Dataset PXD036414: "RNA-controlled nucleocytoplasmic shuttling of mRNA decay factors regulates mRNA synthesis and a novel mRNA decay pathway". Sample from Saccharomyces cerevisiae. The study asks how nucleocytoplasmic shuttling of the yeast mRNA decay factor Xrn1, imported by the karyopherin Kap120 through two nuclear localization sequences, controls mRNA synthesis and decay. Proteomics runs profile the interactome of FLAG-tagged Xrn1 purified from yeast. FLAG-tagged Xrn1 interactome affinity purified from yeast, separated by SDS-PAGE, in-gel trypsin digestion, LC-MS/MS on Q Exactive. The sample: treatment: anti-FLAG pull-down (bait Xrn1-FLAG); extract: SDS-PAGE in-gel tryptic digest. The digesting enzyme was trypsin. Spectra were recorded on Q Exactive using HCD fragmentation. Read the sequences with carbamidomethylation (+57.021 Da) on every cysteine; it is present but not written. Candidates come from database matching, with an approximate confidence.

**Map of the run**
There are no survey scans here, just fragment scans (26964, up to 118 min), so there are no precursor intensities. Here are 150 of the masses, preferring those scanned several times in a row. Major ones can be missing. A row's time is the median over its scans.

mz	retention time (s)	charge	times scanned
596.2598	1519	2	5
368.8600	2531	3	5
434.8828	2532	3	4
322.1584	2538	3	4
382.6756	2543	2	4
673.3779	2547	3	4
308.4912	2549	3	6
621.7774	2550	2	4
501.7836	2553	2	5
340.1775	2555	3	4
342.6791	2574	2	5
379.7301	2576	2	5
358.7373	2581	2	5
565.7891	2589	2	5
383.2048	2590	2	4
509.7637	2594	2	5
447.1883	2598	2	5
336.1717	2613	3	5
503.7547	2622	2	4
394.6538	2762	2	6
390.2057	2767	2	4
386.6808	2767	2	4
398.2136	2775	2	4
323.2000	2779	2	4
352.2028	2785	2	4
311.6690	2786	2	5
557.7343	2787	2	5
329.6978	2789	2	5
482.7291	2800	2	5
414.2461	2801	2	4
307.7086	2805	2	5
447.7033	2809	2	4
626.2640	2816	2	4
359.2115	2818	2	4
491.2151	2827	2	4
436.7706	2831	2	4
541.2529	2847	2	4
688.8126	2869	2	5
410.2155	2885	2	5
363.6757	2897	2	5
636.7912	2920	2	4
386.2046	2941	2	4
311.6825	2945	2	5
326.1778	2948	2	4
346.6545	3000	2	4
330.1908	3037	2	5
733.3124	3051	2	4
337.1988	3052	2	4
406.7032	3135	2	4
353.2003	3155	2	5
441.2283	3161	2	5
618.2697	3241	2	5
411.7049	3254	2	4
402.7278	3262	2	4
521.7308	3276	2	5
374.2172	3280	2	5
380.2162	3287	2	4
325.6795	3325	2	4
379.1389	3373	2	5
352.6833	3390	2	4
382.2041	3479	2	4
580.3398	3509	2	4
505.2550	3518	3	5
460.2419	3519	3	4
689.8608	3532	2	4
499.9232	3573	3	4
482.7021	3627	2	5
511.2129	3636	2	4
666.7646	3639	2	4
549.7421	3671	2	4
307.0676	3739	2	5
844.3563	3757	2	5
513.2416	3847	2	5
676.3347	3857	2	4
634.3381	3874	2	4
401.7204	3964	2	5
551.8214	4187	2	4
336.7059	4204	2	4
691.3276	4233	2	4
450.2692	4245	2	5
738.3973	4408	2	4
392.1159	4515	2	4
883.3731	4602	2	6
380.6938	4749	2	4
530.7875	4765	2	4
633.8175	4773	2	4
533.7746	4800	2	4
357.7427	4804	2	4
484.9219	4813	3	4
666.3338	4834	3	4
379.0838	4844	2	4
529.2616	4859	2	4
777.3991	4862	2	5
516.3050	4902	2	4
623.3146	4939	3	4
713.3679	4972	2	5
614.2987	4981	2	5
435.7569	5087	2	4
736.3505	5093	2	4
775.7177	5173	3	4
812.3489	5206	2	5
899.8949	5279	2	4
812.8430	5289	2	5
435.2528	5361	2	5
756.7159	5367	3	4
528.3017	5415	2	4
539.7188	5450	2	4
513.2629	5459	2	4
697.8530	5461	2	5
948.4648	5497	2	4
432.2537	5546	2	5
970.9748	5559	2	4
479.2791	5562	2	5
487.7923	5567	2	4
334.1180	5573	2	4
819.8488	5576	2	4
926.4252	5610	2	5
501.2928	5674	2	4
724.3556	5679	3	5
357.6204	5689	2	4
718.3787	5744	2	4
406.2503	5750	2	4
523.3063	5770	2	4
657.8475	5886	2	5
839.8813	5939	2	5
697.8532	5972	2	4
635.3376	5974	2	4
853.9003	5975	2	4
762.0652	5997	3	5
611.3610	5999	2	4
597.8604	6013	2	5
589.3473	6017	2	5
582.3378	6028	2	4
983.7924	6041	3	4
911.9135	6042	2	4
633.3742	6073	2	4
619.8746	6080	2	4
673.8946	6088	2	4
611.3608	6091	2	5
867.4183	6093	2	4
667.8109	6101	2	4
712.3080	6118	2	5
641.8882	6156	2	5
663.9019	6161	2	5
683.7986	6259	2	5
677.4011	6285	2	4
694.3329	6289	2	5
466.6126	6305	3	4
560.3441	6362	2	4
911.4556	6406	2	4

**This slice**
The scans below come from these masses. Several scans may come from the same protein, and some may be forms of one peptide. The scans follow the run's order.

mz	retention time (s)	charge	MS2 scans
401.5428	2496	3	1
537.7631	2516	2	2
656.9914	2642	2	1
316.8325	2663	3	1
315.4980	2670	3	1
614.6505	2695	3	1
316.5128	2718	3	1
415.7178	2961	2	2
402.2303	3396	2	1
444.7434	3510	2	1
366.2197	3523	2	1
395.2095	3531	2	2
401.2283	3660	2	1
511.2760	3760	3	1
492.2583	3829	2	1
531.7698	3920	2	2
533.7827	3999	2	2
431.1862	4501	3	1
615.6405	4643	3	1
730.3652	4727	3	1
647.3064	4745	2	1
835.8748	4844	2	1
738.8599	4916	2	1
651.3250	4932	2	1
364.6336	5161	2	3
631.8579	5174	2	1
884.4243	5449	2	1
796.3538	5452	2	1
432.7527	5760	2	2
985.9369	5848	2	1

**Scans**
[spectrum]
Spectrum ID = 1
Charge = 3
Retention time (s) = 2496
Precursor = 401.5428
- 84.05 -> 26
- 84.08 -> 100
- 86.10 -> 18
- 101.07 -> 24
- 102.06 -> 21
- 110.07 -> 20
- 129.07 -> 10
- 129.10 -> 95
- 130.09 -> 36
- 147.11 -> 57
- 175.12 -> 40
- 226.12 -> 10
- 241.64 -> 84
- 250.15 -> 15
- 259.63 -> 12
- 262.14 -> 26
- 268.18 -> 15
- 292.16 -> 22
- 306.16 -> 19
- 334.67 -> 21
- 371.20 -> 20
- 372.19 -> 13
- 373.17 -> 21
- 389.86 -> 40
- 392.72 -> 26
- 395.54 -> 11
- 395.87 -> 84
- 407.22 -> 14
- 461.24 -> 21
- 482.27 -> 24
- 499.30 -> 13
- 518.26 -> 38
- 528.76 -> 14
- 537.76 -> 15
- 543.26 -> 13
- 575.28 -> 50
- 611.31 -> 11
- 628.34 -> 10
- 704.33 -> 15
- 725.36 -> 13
Peak annotations: 147.11 (y1 +K) | 262.14 (y2 +D) | 461.24 (y4 +AQ) | 518.26 (y5 +G) | 259.63 (y5++) | 575.28 (y6 +G) | 704.33 (y7 +E) | 537.76 (y10++ +RVD) | 499.30 (b4) | 250.15 (b4++) | 628.34 (b5 +E) | 407.22 (b8++ +GGA) | 528.76 (b10++ +QD) | 129.10 (y1-H2O) | 130.09 (y1-NH3) | 372.19 (y3-H2O) | 373.17 (y3-NH3) | 268.18 (b2-NH3) | 482.27 (b4-NH3) | 241.64 (b4-NH3++) | 611.31 (b5-NH3) | 306.16 (b5-NH3++) | 334.67 (b6-NH3++) | 725.36 (b7-NH3) | 395.54 (precursor-H2O+++) | 395.87 (precursor-NH3+++) | 129.07 (int(GA)) | 371.20 (int(RVD)) | 84.05 (Imm-E-H2O) | 84.08 (Imm-K-NH3) | 101.07 (Imm-Q) | 102.06 (Imm-E)
Interpretation: KRVDEGGAQDK
Conf.: firm
Other possibilities: n/a
Source protein: ATP-dependent molecular chaperone HSC82 (HSC82, P15108) (or a close relative)

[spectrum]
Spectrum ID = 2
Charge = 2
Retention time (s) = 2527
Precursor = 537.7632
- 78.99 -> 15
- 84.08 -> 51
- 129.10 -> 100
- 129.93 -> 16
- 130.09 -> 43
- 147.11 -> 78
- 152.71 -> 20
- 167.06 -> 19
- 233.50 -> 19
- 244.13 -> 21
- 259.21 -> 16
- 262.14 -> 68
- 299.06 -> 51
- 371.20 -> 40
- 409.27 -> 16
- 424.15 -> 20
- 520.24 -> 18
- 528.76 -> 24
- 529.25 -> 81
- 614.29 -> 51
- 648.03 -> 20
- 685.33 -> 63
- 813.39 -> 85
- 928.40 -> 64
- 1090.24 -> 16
Against scan 1, the neutral mass is about 128.09 Da lighter. The peaks in common include that scan's y1 and y2. Moved by the same mass: scan 1's b4 to 371.20 (b3 here).
Peak annotations: 147.11 (y1 +K) | 262.14 (y2 +D) | 371.20 (b3 +RVD) | 614.29 (b6 +EGG) | 685.33 (b7 +A) | 813.39 (b8 +Q) | 129.10 (y1-H2O) | 130.09 (y1-NH3) | 244.13 (y2-H2O) | 528.76 (precursor-H2O++) | 529.25 (precursor-NH3++) | 84.08 (Imm-K-NH3)
Interpretation: RVDEGGAQDK
Conf.: firm
Other possibilities: n/a
Source protein: ATP-dependent molecular chaperone HSC82 (HSC82, P15108) (or a close relative)

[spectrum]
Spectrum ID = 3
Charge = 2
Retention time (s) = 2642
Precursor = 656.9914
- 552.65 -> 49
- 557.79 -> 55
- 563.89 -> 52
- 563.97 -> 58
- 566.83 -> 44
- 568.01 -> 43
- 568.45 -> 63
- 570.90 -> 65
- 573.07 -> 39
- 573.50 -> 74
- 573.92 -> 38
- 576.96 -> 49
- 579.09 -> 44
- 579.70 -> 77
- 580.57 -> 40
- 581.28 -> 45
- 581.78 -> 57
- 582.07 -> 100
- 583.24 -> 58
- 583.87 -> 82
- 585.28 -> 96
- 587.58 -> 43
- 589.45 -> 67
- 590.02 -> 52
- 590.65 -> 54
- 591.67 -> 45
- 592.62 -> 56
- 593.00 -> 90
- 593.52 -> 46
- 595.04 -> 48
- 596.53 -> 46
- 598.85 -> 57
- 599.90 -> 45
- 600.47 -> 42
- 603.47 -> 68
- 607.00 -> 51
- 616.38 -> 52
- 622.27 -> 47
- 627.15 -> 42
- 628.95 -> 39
Peak annotations: no assignments
Interpretation: no confident match

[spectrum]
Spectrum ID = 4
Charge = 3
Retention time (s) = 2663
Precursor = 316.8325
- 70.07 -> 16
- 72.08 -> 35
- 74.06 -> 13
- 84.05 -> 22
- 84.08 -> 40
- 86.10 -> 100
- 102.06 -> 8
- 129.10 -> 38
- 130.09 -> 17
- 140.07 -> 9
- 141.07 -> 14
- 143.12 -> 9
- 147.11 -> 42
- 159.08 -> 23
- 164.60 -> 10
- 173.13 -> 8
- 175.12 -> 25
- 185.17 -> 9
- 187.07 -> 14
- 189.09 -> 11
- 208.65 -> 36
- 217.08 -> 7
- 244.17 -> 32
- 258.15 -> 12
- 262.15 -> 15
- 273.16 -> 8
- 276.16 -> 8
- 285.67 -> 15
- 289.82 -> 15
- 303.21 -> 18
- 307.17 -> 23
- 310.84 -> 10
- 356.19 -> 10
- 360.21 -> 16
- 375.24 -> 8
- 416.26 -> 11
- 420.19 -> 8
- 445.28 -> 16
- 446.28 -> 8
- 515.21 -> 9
Peak annotations: 147.11 (y1 +K) | 74.06 (y1++) | 244.17 (y2 +P) | 273.16 (b3 +KGS) | 420.19 (b4 +M(ox)) | 129.10 (y1-H2O) | 130.09 (y1-NH3) | 356.19 (b4-CH4SO) | 70.07 (Imm-P) | 72.08 (Imm-V) | 84.08 (Imm-K-NH3)
Interpretation: KGSM(ox)ADVPK
Conf.: firm
Other possibilities: n/a
Source protein: Hexokinase-2 (HXK2, P04807) (or a close relative)

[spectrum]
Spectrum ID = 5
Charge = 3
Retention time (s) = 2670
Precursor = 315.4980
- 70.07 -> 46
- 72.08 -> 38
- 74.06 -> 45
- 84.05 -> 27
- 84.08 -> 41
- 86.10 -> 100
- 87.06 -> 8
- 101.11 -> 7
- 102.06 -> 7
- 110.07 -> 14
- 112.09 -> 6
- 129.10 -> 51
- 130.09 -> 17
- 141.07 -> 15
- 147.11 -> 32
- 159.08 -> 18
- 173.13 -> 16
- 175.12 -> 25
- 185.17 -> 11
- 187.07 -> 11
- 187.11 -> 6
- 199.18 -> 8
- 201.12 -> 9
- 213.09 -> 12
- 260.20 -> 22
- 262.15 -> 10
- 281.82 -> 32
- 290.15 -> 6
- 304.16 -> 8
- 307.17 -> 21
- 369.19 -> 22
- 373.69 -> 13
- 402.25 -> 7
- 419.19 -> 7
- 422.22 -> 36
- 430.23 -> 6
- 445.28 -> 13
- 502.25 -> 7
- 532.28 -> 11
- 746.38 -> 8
Peak annotations: 175.12 (y1 +R) | 290.15 (y2 +D) | 532.28 (y4 +NK) | 746.38 (y6 +DV) | 373.69 (y6++) | 422.22 (y7++ +P) | 281.82 (y7+++) | 307.17 (y5-H2O++) | 74.06 (a1) | 70.07 (Imm-P) | 72.08 (Imm-V) | 84.08 (Imm-K-NH3) | 87.06 (Imm-N) | 101.11 (Imm-K) | 112.09 (Imm-R-NH3)
Interpretation: TPDVNKDR
Conf.: firm
Other possibilities: n/a
Source protein: Periodic tryptophan protein 2 (PWP2, P25635)

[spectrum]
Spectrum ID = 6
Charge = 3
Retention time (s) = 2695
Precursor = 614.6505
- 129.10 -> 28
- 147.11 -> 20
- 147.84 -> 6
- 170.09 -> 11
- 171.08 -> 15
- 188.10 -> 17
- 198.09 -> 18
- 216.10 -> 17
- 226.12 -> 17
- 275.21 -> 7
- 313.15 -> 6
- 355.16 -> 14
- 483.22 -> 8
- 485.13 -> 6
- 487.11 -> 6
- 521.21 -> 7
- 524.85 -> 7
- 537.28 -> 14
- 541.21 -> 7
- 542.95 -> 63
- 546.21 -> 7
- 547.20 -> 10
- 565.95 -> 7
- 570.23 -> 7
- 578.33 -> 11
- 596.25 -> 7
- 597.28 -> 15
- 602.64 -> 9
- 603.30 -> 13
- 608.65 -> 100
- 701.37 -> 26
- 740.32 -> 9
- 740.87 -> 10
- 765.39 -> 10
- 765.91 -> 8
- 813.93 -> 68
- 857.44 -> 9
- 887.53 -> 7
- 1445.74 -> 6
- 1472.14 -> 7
Peak annotations: 147.11 (y1 +K) | 275.21 (y2 +K) | 887.53 (y7) | 701.37 (y11++) | 765.39 (y12++ +Q) | 813.93 (y13++ +P) | 542.95 (y13+++) | 857.44 (y14++ +S) | 216.10 (b2 +QS) | 313.15 (b3 +P) | 129.10 (y1-H2O) | 198.09 (b2-H2O) | 597.28 (b10-H2O++) | 188.10 (a2) | 608.65 (precursor-H2O+++) | 226.12 (int(PQ)) | 355.16 (int(PQE)) | 483.22 (int(PQEQ)) | 740.32 (int(PQEQEQ))
Interpretation: QSPQEQEQKQENLKK
Conf.: firm
Other possibilities: n/a
Source protein: High-affinity glutamine permease (GNP1, P48813)

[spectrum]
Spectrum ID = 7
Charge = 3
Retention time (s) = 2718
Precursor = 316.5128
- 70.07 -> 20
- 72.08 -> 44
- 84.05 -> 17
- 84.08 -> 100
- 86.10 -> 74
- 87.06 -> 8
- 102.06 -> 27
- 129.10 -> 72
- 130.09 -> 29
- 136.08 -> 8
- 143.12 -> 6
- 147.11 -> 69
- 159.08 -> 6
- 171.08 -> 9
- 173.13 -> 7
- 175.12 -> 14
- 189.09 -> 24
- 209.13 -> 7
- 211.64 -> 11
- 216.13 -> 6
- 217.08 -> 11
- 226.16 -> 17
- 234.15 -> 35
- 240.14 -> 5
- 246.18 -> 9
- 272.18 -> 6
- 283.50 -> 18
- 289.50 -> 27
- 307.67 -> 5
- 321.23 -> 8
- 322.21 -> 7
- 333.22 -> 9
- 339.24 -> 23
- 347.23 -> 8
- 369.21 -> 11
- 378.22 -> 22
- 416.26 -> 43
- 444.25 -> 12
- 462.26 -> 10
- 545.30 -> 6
Peak annotations: 147.11 (y1 +K) | 246.18 (y2 +V) | 333.22 (y3 +S) | 462.26 (y4 +E) | 226.16 (b2 +KP) | 339.24 (b3 +L) | 129.10 (y1-H2O) | 130.09 (y1-NH3) | 444.25 (y4-H2O) | 209.13 (b2-NH3) | 321.23 (b3-H2O) | 322.21 (b3-NH3) | 70.07 (Imm-P) | 72.08 (Imm-V) | 84.05 (Imm-E-H2O) | 84.08 (Imm-K-NH3) | 86.10 (Imm-L/I) | 102.06 (Imm-E)
Interpretation: KPLM(ox)ESVK
Conf.: firm
Other possibilities: n/a
Source protein: ATP-dependent 6-phosphofructokinase subunit beta (PFK2, P16862)

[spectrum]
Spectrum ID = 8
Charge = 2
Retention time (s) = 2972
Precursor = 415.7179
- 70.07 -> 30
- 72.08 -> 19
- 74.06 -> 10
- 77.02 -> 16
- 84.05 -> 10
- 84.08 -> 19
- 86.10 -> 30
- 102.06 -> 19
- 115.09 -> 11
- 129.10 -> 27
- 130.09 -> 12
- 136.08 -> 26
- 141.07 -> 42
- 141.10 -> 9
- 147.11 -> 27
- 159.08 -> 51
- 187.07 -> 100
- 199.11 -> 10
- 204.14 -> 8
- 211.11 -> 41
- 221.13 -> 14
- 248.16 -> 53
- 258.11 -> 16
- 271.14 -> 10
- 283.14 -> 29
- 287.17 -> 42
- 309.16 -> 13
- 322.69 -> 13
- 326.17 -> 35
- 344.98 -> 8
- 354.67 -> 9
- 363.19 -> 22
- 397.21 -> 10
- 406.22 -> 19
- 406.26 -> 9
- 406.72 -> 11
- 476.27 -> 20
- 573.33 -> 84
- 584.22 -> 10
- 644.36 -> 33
Peak annotations: 147.11 (y1 +K) | 248.16 (y2 +T) | 363.19 (y3 +D) | 476.27 (y4 +I) | 573.33 (y5 +P) | 287.17 (y5++) | 644.36 (y6 +A) | 322.69 (y6++) | 187.07 (b2 +AD) | 258.11 (b3 +A) | 129.10 (y1-H2O) | 130.09 (y1-NH3) | 159.08 (a2) | 326.17 (int(PID)) | 397.21 (int(DAPI)) | 70.07 (Imm-P) | 74.06 (Imm-T) | 84.08 (Imm-K-NH3) | 86.10 (Imm-L/I)
Interpretation: ADAPIDTK
Conf.: firm
Other possibilities: n/a
Source protein: Glycolipid 2-alpha-mannosyltransferase (KRE2, P27809)

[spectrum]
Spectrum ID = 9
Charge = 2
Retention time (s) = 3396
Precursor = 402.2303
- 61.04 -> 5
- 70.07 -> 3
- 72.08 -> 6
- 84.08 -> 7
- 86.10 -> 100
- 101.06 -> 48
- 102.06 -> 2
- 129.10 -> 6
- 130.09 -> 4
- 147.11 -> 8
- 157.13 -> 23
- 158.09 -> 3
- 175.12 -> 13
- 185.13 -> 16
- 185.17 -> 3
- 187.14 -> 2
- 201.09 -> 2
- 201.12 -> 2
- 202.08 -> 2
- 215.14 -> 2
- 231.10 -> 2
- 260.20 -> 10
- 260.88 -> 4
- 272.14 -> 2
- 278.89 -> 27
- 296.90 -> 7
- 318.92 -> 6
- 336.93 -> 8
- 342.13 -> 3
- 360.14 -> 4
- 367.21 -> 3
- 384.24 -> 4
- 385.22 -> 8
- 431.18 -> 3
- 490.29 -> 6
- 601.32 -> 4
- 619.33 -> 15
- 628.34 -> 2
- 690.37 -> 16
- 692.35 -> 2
Peak annotations: 147.11 (y1 +K) | 260.20 (y2 +I) | 490.29 (y4 +TE) | 619.33 (y5 +E) | 690.37 (y6 +A) | 185.13 (b2 +LA) | 129.10 (y1-H2O) | 130.09 (y1-NH3) | 601.32 (y5-H2O) | 157.13 (a2) | 201.09 (int(AE)) | 231.10 (int(ET)) | 342.13 (int(ETE-H2O)) | 360.14 (int(ETE)) | 431.18 (int(AETE)) | 84.08 (Imm-K-NH3) | 86.10 (Imm-L/I) | 102.06 (Imm-E)
Interpretation: LAETEIK
Conf.: firm
Other possibilities: n/a
Source protein: Ran GTPase-activating protein 1 (RNA1, P11745)

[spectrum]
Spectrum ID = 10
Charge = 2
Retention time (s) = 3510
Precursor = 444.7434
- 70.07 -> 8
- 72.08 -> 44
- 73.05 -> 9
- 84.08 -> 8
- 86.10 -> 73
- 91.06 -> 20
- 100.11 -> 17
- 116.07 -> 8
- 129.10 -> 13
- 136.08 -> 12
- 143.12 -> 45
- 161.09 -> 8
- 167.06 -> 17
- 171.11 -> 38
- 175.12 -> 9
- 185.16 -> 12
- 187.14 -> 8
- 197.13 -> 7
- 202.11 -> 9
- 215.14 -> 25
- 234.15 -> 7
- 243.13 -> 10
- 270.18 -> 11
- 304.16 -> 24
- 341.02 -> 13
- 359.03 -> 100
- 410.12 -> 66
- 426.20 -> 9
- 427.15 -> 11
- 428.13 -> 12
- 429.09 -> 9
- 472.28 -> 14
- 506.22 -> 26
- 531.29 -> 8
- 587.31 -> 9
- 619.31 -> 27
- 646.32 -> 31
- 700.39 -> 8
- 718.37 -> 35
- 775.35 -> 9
Peak annotations: 175.12 (y1 +R) | 304.16 (y2 +E) | 506.22 (y4 +SD) | 619.31 (y5 +I) | 718.37 (y6 +V) | 171.11 (b2 +AV) | 270.18 (b3 +V) | 143.12 (a2) | 72.08 (Imm-V) | 86.10 (Imm-L/I)
Interpretation: AVVISDER
Conf.: firm
Other possibilities: n/a
Source protein: Lon protease homolog, mitochondrial (PIM1, P36775)

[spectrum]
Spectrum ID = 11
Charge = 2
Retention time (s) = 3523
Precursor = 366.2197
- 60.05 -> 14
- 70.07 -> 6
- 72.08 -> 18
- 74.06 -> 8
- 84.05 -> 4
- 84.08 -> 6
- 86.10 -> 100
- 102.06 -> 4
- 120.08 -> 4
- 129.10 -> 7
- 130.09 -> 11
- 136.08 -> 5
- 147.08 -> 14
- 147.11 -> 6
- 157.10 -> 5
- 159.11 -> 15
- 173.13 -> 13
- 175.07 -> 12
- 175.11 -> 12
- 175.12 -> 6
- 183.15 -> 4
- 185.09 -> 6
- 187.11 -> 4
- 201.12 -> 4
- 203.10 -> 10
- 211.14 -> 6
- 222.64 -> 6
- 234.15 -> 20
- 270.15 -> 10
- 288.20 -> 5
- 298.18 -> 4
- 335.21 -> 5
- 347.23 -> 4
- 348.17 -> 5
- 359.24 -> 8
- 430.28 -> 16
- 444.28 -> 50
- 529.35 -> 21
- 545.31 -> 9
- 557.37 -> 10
Peak annotations: 147.11 (y1 +K) | 234.15 (y2 +S) | 347.23 (y3 +L) | 444.28 (y4 +P) | 222.64 (y4++) | 557.37 (y5 +I) | 175.07 (b2 +SS) | 129.10 (y1-H2O) | 130.09 (y1-NH3) | 270.15 (b3-H2O) | 60.05 (a1) | 147.08 (a2) | 173.13 (int(SI-CO)) | 183.15 (int(IP-CO)) | 201.12 (int(SI)) | 211.14 (int(IP)) | 298.18 (int(SIP)) | 70.07 (Imm-P) | 84.08 (Imm-K-NH3) | 86.10 (Imm-L/I)
Interpretation: SSIPLSK
Conf.: firm
Other possibilities: n/a
Source protein: Nucleolar protein 13 (NOP13, P53883)

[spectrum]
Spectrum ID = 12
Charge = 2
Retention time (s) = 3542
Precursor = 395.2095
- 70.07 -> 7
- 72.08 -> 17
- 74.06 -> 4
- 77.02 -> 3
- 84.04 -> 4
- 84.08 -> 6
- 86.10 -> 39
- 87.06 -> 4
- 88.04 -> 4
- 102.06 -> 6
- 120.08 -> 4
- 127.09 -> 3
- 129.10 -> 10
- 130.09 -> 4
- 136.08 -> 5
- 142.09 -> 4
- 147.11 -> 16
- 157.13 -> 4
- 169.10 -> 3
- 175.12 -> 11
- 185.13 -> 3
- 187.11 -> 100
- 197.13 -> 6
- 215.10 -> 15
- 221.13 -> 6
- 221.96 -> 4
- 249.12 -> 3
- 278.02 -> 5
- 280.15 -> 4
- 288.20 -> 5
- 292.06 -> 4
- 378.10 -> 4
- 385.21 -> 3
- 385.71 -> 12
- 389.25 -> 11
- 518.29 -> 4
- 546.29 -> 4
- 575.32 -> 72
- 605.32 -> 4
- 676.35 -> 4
Peak annotations: 175.12 (y1 +R) | 389.25 (y3 +LT) | 518.29 (y4 +E) | 575.32 (y5 +G) | 215.10 (b2 +DV) | 88.04 (a1) | 187.11 (a2) | 72.08 (Imm-V) | 74.06 (Imm-T) | 84.04 (Imm-E-H2O) | 86.10 (Imm-L/I) | 102.06 (Imm-E)
Interpretation: DVGELTR
Conf.: good
Other possibilities: n/a
Source protein: Dolichyl-diphosphooligosaccharide--protein glycosyltransferase subunit STT3 (STT3, P39007)

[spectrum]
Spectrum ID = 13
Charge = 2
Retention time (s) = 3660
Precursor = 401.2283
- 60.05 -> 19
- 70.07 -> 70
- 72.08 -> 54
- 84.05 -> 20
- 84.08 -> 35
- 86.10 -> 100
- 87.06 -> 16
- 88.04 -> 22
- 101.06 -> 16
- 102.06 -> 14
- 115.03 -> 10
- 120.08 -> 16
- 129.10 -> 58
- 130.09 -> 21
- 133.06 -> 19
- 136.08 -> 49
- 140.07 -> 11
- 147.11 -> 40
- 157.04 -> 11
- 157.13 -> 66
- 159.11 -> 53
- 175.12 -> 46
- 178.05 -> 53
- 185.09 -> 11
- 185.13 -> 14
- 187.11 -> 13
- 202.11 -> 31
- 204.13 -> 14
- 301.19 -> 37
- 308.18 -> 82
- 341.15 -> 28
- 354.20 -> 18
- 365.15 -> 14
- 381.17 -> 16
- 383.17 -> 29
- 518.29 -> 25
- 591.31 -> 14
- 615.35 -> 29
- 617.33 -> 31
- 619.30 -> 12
Peak annotations: 175.12 (y1 +R) | 518.29 (y4 +TEL) | 615.35 (y5 +P) | 308.18 (y5++) | 187.11 (b2 +SV) | 60.05 (a1) | 159.11 (a2) | 70.07 (Imm-P) | 72.08 (Imm-V) | 84.05 (Imm-E-H2O) | 86.10 (Imm-L/I) | 102.06 (Imm-E)
Interpretation: SVPTELR
Conf.: good
Other possibilities: n/a
Source protein: ADP-ribosylation factor guanine nucleotide-exchange factor SEC7 (SEC7, P11075)

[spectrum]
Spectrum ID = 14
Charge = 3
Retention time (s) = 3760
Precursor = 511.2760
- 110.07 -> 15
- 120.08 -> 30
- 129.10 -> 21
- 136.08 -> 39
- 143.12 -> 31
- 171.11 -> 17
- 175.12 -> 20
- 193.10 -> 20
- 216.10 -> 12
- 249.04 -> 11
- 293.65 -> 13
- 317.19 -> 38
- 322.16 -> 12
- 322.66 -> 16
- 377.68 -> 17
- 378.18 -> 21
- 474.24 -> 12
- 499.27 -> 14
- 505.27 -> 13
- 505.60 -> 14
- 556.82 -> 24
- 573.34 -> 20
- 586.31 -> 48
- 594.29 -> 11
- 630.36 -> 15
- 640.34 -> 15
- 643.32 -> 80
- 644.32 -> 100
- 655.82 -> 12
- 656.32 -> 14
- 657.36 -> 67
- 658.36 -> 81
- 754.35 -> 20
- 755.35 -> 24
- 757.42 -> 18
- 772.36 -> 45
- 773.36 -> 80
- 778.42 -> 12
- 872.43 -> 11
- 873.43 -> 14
Peak annotations: no assignments
Interpretation: unidentified

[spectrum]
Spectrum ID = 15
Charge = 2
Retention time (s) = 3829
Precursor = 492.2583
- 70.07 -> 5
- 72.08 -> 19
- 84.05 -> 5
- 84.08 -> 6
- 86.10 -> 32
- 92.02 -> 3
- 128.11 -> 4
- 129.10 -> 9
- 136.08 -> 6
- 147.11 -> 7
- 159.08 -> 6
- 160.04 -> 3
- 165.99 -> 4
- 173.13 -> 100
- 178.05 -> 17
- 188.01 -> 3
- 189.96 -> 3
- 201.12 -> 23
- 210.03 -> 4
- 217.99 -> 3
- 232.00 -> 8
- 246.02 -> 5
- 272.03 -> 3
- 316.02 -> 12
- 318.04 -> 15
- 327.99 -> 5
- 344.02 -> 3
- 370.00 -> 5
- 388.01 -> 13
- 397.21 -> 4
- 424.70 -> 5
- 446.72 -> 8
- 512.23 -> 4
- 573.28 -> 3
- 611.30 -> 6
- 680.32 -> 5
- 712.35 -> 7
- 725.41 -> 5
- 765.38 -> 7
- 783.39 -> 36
Peak annotations: 147.11 (y1 +K) | 397.21 (y3 +SY) | 512.23 (y4 +D) | 611.30 (y5 +V) | 712.35 (y6 +T) | 783.39 (y7 +A) | 201.12 (b2 +SI) | 129.10 (y1-H2O) | 765.38 (y7-H2O) | 173.13 (a2) | 72.08 (Imm-V) | 84.08 (Imm-K-NH3) | 86.10 (Imm-L/I) | 136.08 (Imm-Y)
Interpretation: SIATVDSYK
Conf.: firm
Other possibilities: n/a
Source protein: Uncharacterized protein YOL098C (YOL098C, Q12496)

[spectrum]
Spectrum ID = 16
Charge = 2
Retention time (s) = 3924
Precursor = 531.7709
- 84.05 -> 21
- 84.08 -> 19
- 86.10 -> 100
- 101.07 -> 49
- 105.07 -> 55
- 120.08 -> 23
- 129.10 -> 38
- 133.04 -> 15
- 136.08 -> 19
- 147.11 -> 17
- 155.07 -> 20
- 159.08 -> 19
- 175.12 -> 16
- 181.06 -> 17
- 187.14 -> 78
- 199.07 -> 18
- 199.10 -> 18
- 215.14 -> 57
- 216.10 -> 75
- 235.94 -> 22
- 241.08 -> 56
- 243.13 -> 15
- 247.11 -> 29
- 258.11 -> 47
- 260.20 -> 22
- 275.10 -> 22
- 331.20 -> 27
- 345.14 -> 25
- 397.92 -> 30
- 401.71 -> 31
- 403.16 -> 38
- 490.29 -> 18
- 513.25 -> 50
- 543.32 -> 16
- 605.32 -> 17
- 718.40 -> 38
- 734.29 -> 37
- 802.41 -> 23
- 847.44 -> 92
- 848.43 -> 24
Peak annotations: 147.11 (y1 +K) | 260.20 (y2 +L) | 490.29 (y4 +TE) | 605.32 (y5 +D) | 718.40 (y6 +L) | 847.44 (y7 +E) | 216.10 (b2 +SQ) | 345.14 (b3 +E) | 129.10 (y1-H2O) | 199.07 (b2-NH3) | 84.05 (Imm-E-H2O) | 84.08 (Imm-K-NH3) | 86.10 (Imm-L/I) | 101.07 (Imm-Q)
Interpretation: SQELDTELK
Conf.: firm
Other possibilities: n/a
Source protein: Deadenylation-dependent mRNA-decapping factor PAT1 (PAT1, P25644)

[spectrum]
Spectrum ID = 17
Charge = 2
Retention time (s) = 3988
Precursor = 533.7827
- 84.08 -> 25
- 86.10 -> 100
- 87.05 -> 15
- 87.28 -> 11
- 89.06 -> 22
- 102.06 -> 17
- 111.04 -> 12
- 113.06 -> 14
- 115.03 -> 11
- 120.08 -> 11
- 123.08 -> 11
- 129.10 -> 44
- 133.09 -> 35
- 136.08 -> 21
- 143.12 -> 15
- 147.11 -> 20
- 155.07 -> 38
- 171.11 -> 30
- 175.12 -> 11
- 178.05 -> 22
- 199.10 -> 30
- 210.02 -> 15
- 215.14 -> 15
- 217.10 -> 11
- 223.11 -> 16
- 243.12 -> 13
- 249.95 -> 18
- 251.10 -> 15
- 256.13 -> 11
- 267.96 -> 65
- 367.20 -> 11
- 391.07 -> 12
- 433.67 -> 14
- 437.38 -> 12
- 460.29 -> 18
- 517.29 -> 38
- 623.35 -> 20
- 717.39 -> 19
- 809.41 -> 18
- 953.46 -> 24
Peak annotations: 175.12 (y1 +R) | 460.29 (y4 +VVS) | 623.35 (y5 +Y) | 809.41 (y7 +DA) | 953.46 (y9 +GS) | 171.11 (b2 +LG) | 143.12 (a2) | 86.10 (Imm-L/I) | 136.08 (Imm-Y)
Interpretation: LGSDAYVVSR
Conf.: firm
Other possibilities: n/a
Source protein: ATP-dependent permease MDL2, mitochondrial (MDL2, P33311)

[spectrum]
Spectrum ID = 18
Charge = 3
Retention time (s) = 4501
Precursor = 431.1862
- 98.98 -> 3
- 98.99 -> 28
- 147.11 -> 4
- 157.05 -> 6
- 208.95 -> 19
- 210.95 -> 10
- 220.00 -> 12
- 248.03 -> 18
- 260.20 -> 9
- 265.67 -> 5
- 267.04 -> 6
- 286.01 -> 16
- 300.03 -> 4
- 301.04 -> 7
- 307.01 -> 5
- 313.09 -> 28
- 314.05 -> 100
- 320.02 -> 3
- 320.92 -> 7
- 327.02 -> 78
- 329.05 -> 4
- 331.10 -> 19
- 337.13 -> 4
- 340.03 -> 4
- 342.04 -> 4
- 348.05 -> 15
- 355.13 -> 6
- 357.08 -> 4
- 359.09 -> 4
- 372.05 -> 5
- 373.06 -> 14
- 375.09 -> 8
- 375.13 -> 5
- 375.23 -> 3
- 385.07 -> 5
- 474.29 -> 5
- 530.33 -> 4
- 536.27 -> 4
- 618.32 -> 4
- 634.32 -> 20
Peak annotations: no assignments
Interpretation: no peptide assigned

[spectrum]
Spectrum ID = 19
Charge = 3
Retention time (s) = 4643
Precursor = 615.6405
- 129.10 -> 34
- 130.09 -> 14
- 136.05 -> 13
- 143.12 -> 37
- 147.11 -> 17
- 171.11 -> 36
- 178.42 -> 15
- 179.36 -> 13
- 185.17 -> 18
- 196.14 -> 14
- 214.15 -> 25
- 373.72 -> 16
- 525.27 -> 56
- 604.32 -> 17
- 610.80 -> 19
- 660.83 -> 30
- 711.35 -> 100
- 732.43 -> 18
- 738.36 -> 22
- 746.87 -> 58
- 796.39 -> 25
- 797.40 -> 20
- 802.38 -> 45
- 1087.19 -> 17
Peak annotations: no assignments
Interpretation: no peptide assigned

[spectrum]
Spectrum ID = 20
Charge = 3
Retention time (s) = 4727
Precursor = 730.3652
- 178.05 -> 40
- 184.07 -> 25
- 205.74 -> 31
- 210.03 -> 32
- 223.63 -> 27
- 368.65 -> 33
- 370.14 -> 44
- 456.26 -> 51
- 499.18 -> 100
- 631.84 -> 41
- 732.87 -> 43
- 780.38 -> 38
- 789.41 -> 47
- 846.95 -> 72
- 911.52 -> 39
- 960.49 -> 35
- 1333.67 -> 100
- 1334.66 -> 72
Peak annotations: 911.52 (y8) | 456.26 (y8++) | 631.84 (y11++ +HVD) | 732.87 (y13++ +DS) | 789.41 (y14++ +L) | 370.14 (b4) | 499.18 (b5 +E)
Interpretation: (pyro)-QGSNELLDSHVDPDEKPVVK
Conf.: good
Other possibilities: n/a
Source protein: Nonsense-mediated mRNA decay protein 5 (NMD5, P46970)

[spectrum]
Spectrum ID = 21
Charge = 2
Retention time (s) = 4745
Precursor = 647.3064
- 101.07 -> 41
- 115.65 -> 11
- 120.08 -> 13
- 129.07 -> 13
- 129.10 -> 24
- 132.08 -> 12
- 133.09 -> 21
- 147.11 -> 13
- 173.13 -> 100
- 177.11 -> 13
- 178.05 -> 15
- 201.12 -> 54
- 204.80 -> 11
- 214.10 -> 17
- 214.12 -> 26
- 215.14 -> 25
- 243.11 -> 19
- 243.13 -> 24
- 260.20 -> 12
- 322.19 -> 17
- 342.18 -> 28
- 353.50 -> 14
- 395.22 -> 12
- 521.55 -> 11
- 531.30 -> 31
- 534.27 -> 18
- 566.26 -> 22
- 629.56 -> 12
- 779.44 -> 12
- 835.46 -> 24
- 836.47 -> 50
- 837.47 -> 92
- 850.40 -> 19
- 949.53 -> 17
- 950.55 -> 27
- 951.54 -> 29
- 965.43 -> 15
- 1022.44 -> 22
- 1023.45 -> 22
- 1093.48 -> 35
Peak annotations: 322.19 (y2 +FR) | 566.26 (y4 +ED) | 850.40 (y7 +GNI) | 965.43 (y8 +D) | 1022.44 (y9 +G) | 1093.48 (y10 +A) | 201.12 (b2 +SI) | 173.13 (a2) | 120.08 (Imm-F)
Interpretation: SIAGDGNIEDFR
Conf.: firm
Other possibilities: n/a
Source protein: Dynamin-related protein DNM1 (DNM1, P54861)

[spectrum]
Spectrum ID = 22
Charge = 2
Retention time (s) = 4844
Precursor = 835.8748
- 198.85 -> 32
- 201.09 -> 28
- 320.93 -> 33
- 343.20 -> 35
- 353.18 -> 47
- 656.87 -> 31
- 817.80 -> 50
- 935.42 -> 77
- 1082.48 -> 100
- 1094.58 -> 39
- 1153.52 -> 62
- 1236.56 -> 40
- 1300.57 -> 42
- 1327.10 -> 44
Peak annotations: 935.42 (y9) | 1082.48 (y10 +F) | 1153.52 (y11 +A) | 201.09 (b2 +EA) | 1236.56 (y12-CH4SO) | 353.18 (b4-H2O)
Interpretation: EAAVM(ox)AFGSIM(ox)DGPDK
Conf.: good
Other possibilities: n/a
Source protein: Importin subunit beta-1 (KAP95, Q06142)

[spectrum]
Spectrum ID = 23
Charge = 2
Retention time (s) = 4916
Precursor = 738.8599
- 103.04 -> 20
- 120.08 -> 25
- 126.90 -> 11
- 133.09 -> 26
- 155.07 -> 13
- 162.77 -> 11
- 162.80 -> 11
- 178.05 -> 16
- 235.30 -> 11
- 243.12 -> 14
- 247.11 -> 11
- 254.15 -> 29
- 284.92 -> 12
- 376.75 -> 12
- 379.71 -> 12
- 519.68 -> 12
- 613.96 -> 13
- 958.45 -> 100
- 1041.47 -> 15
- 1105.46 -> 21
Peak annotations: 958.45 (y7) | 1105.46 (y8 +M(ox)) | 254.15 (b3-H2O)
Interpretation: VTAVM(ox)PYLCYSR picked at isotope +1
Conf.: tentative
Other possibilities: n/a
Source protein: Ribose-phosphate pyrophosphokinase 5 (PRS5, Q12265), if the peptide is right

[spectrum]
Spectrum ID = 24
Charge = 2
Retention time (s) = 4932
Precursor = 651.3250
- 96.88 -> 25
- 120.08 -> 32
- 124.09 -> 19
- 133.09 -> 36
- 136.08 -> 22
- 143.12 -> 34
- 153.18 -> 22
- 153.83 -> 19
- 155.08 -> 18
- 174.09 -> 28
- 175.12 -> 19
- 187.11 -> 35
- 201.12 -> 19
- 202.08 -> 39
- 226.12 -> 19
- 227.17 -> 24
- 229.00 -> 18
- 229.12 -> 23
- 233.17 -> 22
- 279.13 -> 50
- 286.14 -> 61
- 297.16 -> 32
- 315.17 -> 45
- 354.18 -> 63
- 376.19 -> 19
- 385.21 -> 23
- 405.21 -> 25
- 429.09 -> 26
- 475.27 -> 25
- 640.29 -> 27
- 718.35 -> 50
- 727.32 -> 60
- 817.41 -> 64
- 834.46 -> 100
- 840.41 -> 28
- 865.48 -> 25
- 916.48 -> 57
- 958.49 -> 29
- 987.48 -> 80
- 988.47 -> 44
Peak annotations: 640.29 (y5) | 727.32 (y6 +S) | 840.41 (y7 +I) | 987.48 (y8 +F) | 202.08 (b2 +NS) | 315.17 (b3 +I) | 297.16 (b3-H2O) | 174.09 (a2) | 120.08 (Imm-F) | 136.08 (Imm-Y)
Interpretation: NSIFISYDNTK
Conf.: firm
Other possibilities: n/a
Source protein: Sporulation-specific chitinase 2 (CTS2, Q06350)

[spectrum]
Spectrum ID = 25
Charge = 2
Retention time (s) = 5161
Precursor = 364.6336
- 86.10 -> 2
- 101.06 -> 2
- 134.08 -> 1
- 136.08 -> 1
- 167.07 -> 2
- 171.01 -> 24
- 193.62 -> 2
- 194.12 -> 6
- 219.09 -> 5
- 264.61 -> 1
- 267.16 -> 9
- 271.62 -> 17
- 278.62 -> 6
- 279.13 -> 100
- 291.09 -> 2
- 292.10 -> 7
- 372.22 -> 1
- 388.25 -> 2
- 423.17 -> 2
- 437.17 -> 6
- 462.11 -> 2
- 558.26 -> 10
Peak annotations: no assignments
Interpretation: not identified

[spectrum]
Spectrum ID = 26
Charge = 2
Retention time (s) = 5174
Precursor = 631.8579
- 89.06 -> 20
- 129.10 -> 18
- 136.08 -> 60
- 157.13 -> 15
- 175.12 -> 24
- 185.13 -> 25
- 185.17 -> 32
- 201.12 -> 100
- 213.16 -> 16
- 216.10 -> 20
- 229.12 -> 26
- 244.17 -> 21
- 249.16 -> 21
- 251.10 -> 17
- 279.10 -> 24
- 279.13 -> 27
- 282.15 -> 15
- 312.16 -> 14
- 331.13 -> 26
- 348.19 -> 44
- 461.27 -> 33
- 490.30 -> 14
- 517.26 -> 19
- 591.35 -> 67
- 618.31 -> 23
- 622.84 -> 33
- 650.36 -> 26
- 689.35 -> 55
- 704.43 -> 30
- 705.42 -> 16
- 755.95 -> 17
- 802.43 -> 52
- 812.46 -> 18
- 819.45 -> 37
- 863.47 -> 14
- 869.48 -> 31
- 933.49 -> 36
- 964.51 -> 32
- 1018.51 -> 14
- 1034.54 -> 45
Peak annotations: 244.17 (y2 +PK) | 517.26 (y5 +N(deam)GT) | 618.31 (y6 +T) | 689.35 (y7 +A) | 802.43 (y8 +I) | 185.13 (b2 +AL) | 348.19 (b3 +Y) | 461.27 (b4 +L) | 129.10 (y1-H2O) | 157.13 (a2) | 622.84 (precursor-H2O++) | 136.08 (Imm-Y)
Interpretation: ALYLIATN(deam)GTPK
Conf.: good
Other possibilities: n/a
Source protein: Serine/threonine-protein kinase CLA4 (CLA4, P48562) (or a close relative)

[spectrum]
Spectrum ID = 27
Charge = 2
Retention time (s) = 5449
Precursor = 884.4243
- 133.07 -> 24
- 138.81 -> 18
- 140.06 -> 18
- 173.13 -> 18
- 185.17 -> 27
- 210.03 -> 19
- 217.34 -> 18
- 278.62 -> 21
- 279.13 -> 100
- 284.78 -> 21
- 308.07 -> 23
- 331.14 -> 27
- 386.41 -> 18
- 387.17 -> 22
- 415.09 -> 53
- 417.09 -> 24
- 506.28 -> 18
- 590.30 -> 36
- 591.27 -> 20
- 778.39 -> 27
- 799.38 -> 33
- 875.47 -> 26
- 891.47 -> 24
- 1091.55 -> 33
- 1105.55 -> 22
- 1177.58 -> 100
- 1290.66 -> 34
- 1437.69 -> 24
Peak annotations: 590.30 (y5) | 875.47 (y8 +TAI) | 1177.58 (y11 +SNT) | 1290.66 (y12 +L) | 1437.69 (y13 +M(ox)) | 799.38 (y14++ +C) | 331.14 (b3 +AVC)
Interpretation: AVCM(ox)LSNTTAIADAWK
Conf.: good
Other possibilities: n/a
Source protein: Tubulin alpha-3 chain (TUB3, P09734)

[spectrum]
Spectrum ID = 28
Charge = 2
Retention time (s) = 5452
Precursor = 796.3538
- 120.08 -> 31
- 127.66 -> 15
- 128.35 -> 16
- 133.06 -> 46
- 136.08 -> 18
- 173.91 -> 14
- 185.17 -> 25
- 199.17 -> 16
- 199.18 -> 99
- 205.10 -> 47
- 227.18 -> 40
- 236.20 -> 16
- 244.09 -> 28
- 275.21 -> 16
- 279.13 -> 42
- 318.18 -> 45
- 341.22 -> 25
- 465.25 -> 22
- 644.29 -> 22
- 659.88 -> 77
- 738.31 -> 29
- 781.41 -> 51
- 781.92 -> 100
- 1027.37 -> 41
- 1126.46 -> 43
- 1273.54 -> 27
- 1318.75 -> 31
Peak annotations: 738.31 (y7) | 1027.37 (y9 +EC) | 1126.46 (y10 +V) | 1273.54 (y11 +F) | 205.10 (b2 +GF) | 318.18 (b3 +L) | 465.25 (b4 +F) | 120.08 (Imm-F)
Interpretation: GFLFVECGSM(ox)NDAK picked at isotope +1
Conf.: good
Other possibilities: n/a
Source protein: Eukaryotic translation initiation factor 3 subunit B (PRT1, P06103)

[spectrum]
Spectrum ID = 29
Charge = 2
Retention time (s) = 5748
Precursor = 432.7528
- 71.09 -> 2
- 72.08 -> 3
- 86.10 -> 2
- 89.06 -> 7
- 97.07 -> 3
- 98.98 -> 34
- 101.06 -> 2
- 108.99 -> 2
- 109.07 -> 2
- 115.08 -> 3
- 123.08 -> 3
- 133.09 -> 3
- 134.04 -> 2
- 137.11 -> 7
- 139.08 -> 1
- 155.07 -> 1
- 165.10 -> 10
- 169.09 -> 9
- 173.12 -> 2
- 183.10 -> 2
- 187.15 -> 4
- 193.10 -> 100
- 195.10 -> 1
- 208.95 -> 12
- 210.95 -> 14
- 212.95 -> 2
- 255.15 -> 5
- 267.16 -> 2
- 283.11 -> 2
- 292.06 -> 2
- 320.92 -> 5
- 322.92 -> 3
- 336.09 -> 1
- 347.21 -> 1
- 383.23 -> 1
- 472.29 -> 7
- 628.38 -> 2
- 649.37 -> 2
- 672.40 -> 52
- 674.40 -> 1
Peak annotations: 649.37 (y5) | 472.29 (b4) | 72.08 (Imm-V)
Interpretation: SKKQVM(ox)K
Conf.: good
Other possibilities: n/a
Source protein: Pheromone-regulated membrane protein 9 (PRM9, P39551)

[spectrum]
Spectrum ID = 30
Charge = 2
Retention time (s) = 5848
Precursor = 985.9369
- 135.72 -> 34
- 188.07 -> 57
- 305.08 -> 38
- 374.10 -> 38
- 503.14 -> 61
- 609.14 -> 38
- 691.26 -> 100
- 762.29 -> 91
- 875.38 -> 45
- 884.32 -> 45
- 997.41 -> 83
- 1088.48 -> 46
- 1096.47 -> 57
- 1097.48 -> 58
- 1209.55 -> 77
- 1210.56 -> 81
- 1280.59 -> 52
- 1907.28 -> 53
Peak annotations: 884.32 (y8) | 997.41 (y9 +I) | 1096.47 (y10 +V) | 1209.55 (y11 +L) | 1280.59 (y12 +A) | 305.08 (b2 +(ac)-M(ox)D) | 691.26 (b6) | 762.29 (b7 +A) | 875.38 (b8 +L) | 374.10 (b3-H2O) | 503.14 (b4-H2O) | 1097.48 (y10 M+1) | 1210.56 (y11 M+1)
Interpretation: (ac)-M(ox)DSEVAALVIDNGSGM(ox)CK
Conf.: good
Other possibilities: n/a
Source protein: Actin (ACT1, P60010)

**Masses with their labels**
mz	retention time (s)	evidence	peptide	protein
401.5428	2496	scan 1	KRVDEGGAQDK	HSC82 (or a close relative)
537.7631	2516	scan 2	RVDEGGAQDK	HSC82 (or a close relative)
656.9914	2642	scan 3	unknown	-
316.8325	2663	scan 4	KGSM(ox)ADVPK	HXK2 (or a close relative)
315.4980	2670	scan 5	TPDVNKDR	PWP2
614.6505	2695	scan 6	QSPQEQEQKQENLKK	GNP1
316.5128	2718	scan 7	KPLM(ox)ESVK	PFK2
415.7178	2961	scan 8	ADAPIDTK	KRE2
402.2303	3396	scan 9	LAETEIK	RNA1
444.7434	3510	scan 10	AVVISDER	PIM1
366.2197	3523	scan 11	SSIPLSK	NOP13
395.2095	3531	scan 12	DVGELTR	STT3
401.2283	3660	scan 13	SVPTELR	SEC7
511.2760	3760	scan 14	unknown	-
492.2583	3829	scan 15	SIATVDSYK	YOL098C
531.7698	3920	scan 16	SQELDTELK	PAT1
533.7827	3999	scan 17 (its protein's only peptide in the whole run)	LGSDAYVVSR	MDL2 (rests on one peptide)
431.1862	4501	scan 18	unknown	-
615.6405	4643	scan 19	unknown	-
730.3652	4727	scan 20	(pyro)-QGSNELLDSHVDPDEKPVVK	NMD5
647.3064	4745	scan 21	SIAGDGNIEDFR	DNM1
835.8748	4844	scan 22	EAAVM(ox)AFGSIM(ox)DGPDK	KAP95
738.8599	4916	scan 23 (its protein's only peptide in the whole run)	VTAVM(ox)PYLCYSR picked at isotope +1 (uncertain)	PRS5, if the peptide is right (rests on one peptide)
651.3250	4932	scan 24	NSIFISYDNTK	CTS2
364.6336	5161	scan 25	unknown	-
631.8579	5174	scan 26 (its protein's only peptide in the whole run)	ALYLIATN(deam)GTPK	CLA4 (or a close relative) (rests on one peptide)
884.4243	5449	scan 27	AVCM(ox)LSNTTAIADAWK	TUB3
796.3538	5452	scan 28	GFLFVECGSM(ox)NDAK picked at isotope +1	PRT1
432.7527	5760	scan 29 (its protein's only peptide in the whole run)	SKKQVM(ox)K	PRM9 (rests on one peptide)
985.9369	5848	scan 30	(ac)-M(ox)DSEVAALVIDNGSGM(ox)CK	ACT1

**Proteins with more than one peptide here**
- Scans 1 and 2: 2 peptides of ATP-dependent molecular chaperone HSC82 (HSC82, P15108). These scans cover residues 623-633 of its 705 residues. Each could also come from a close relative.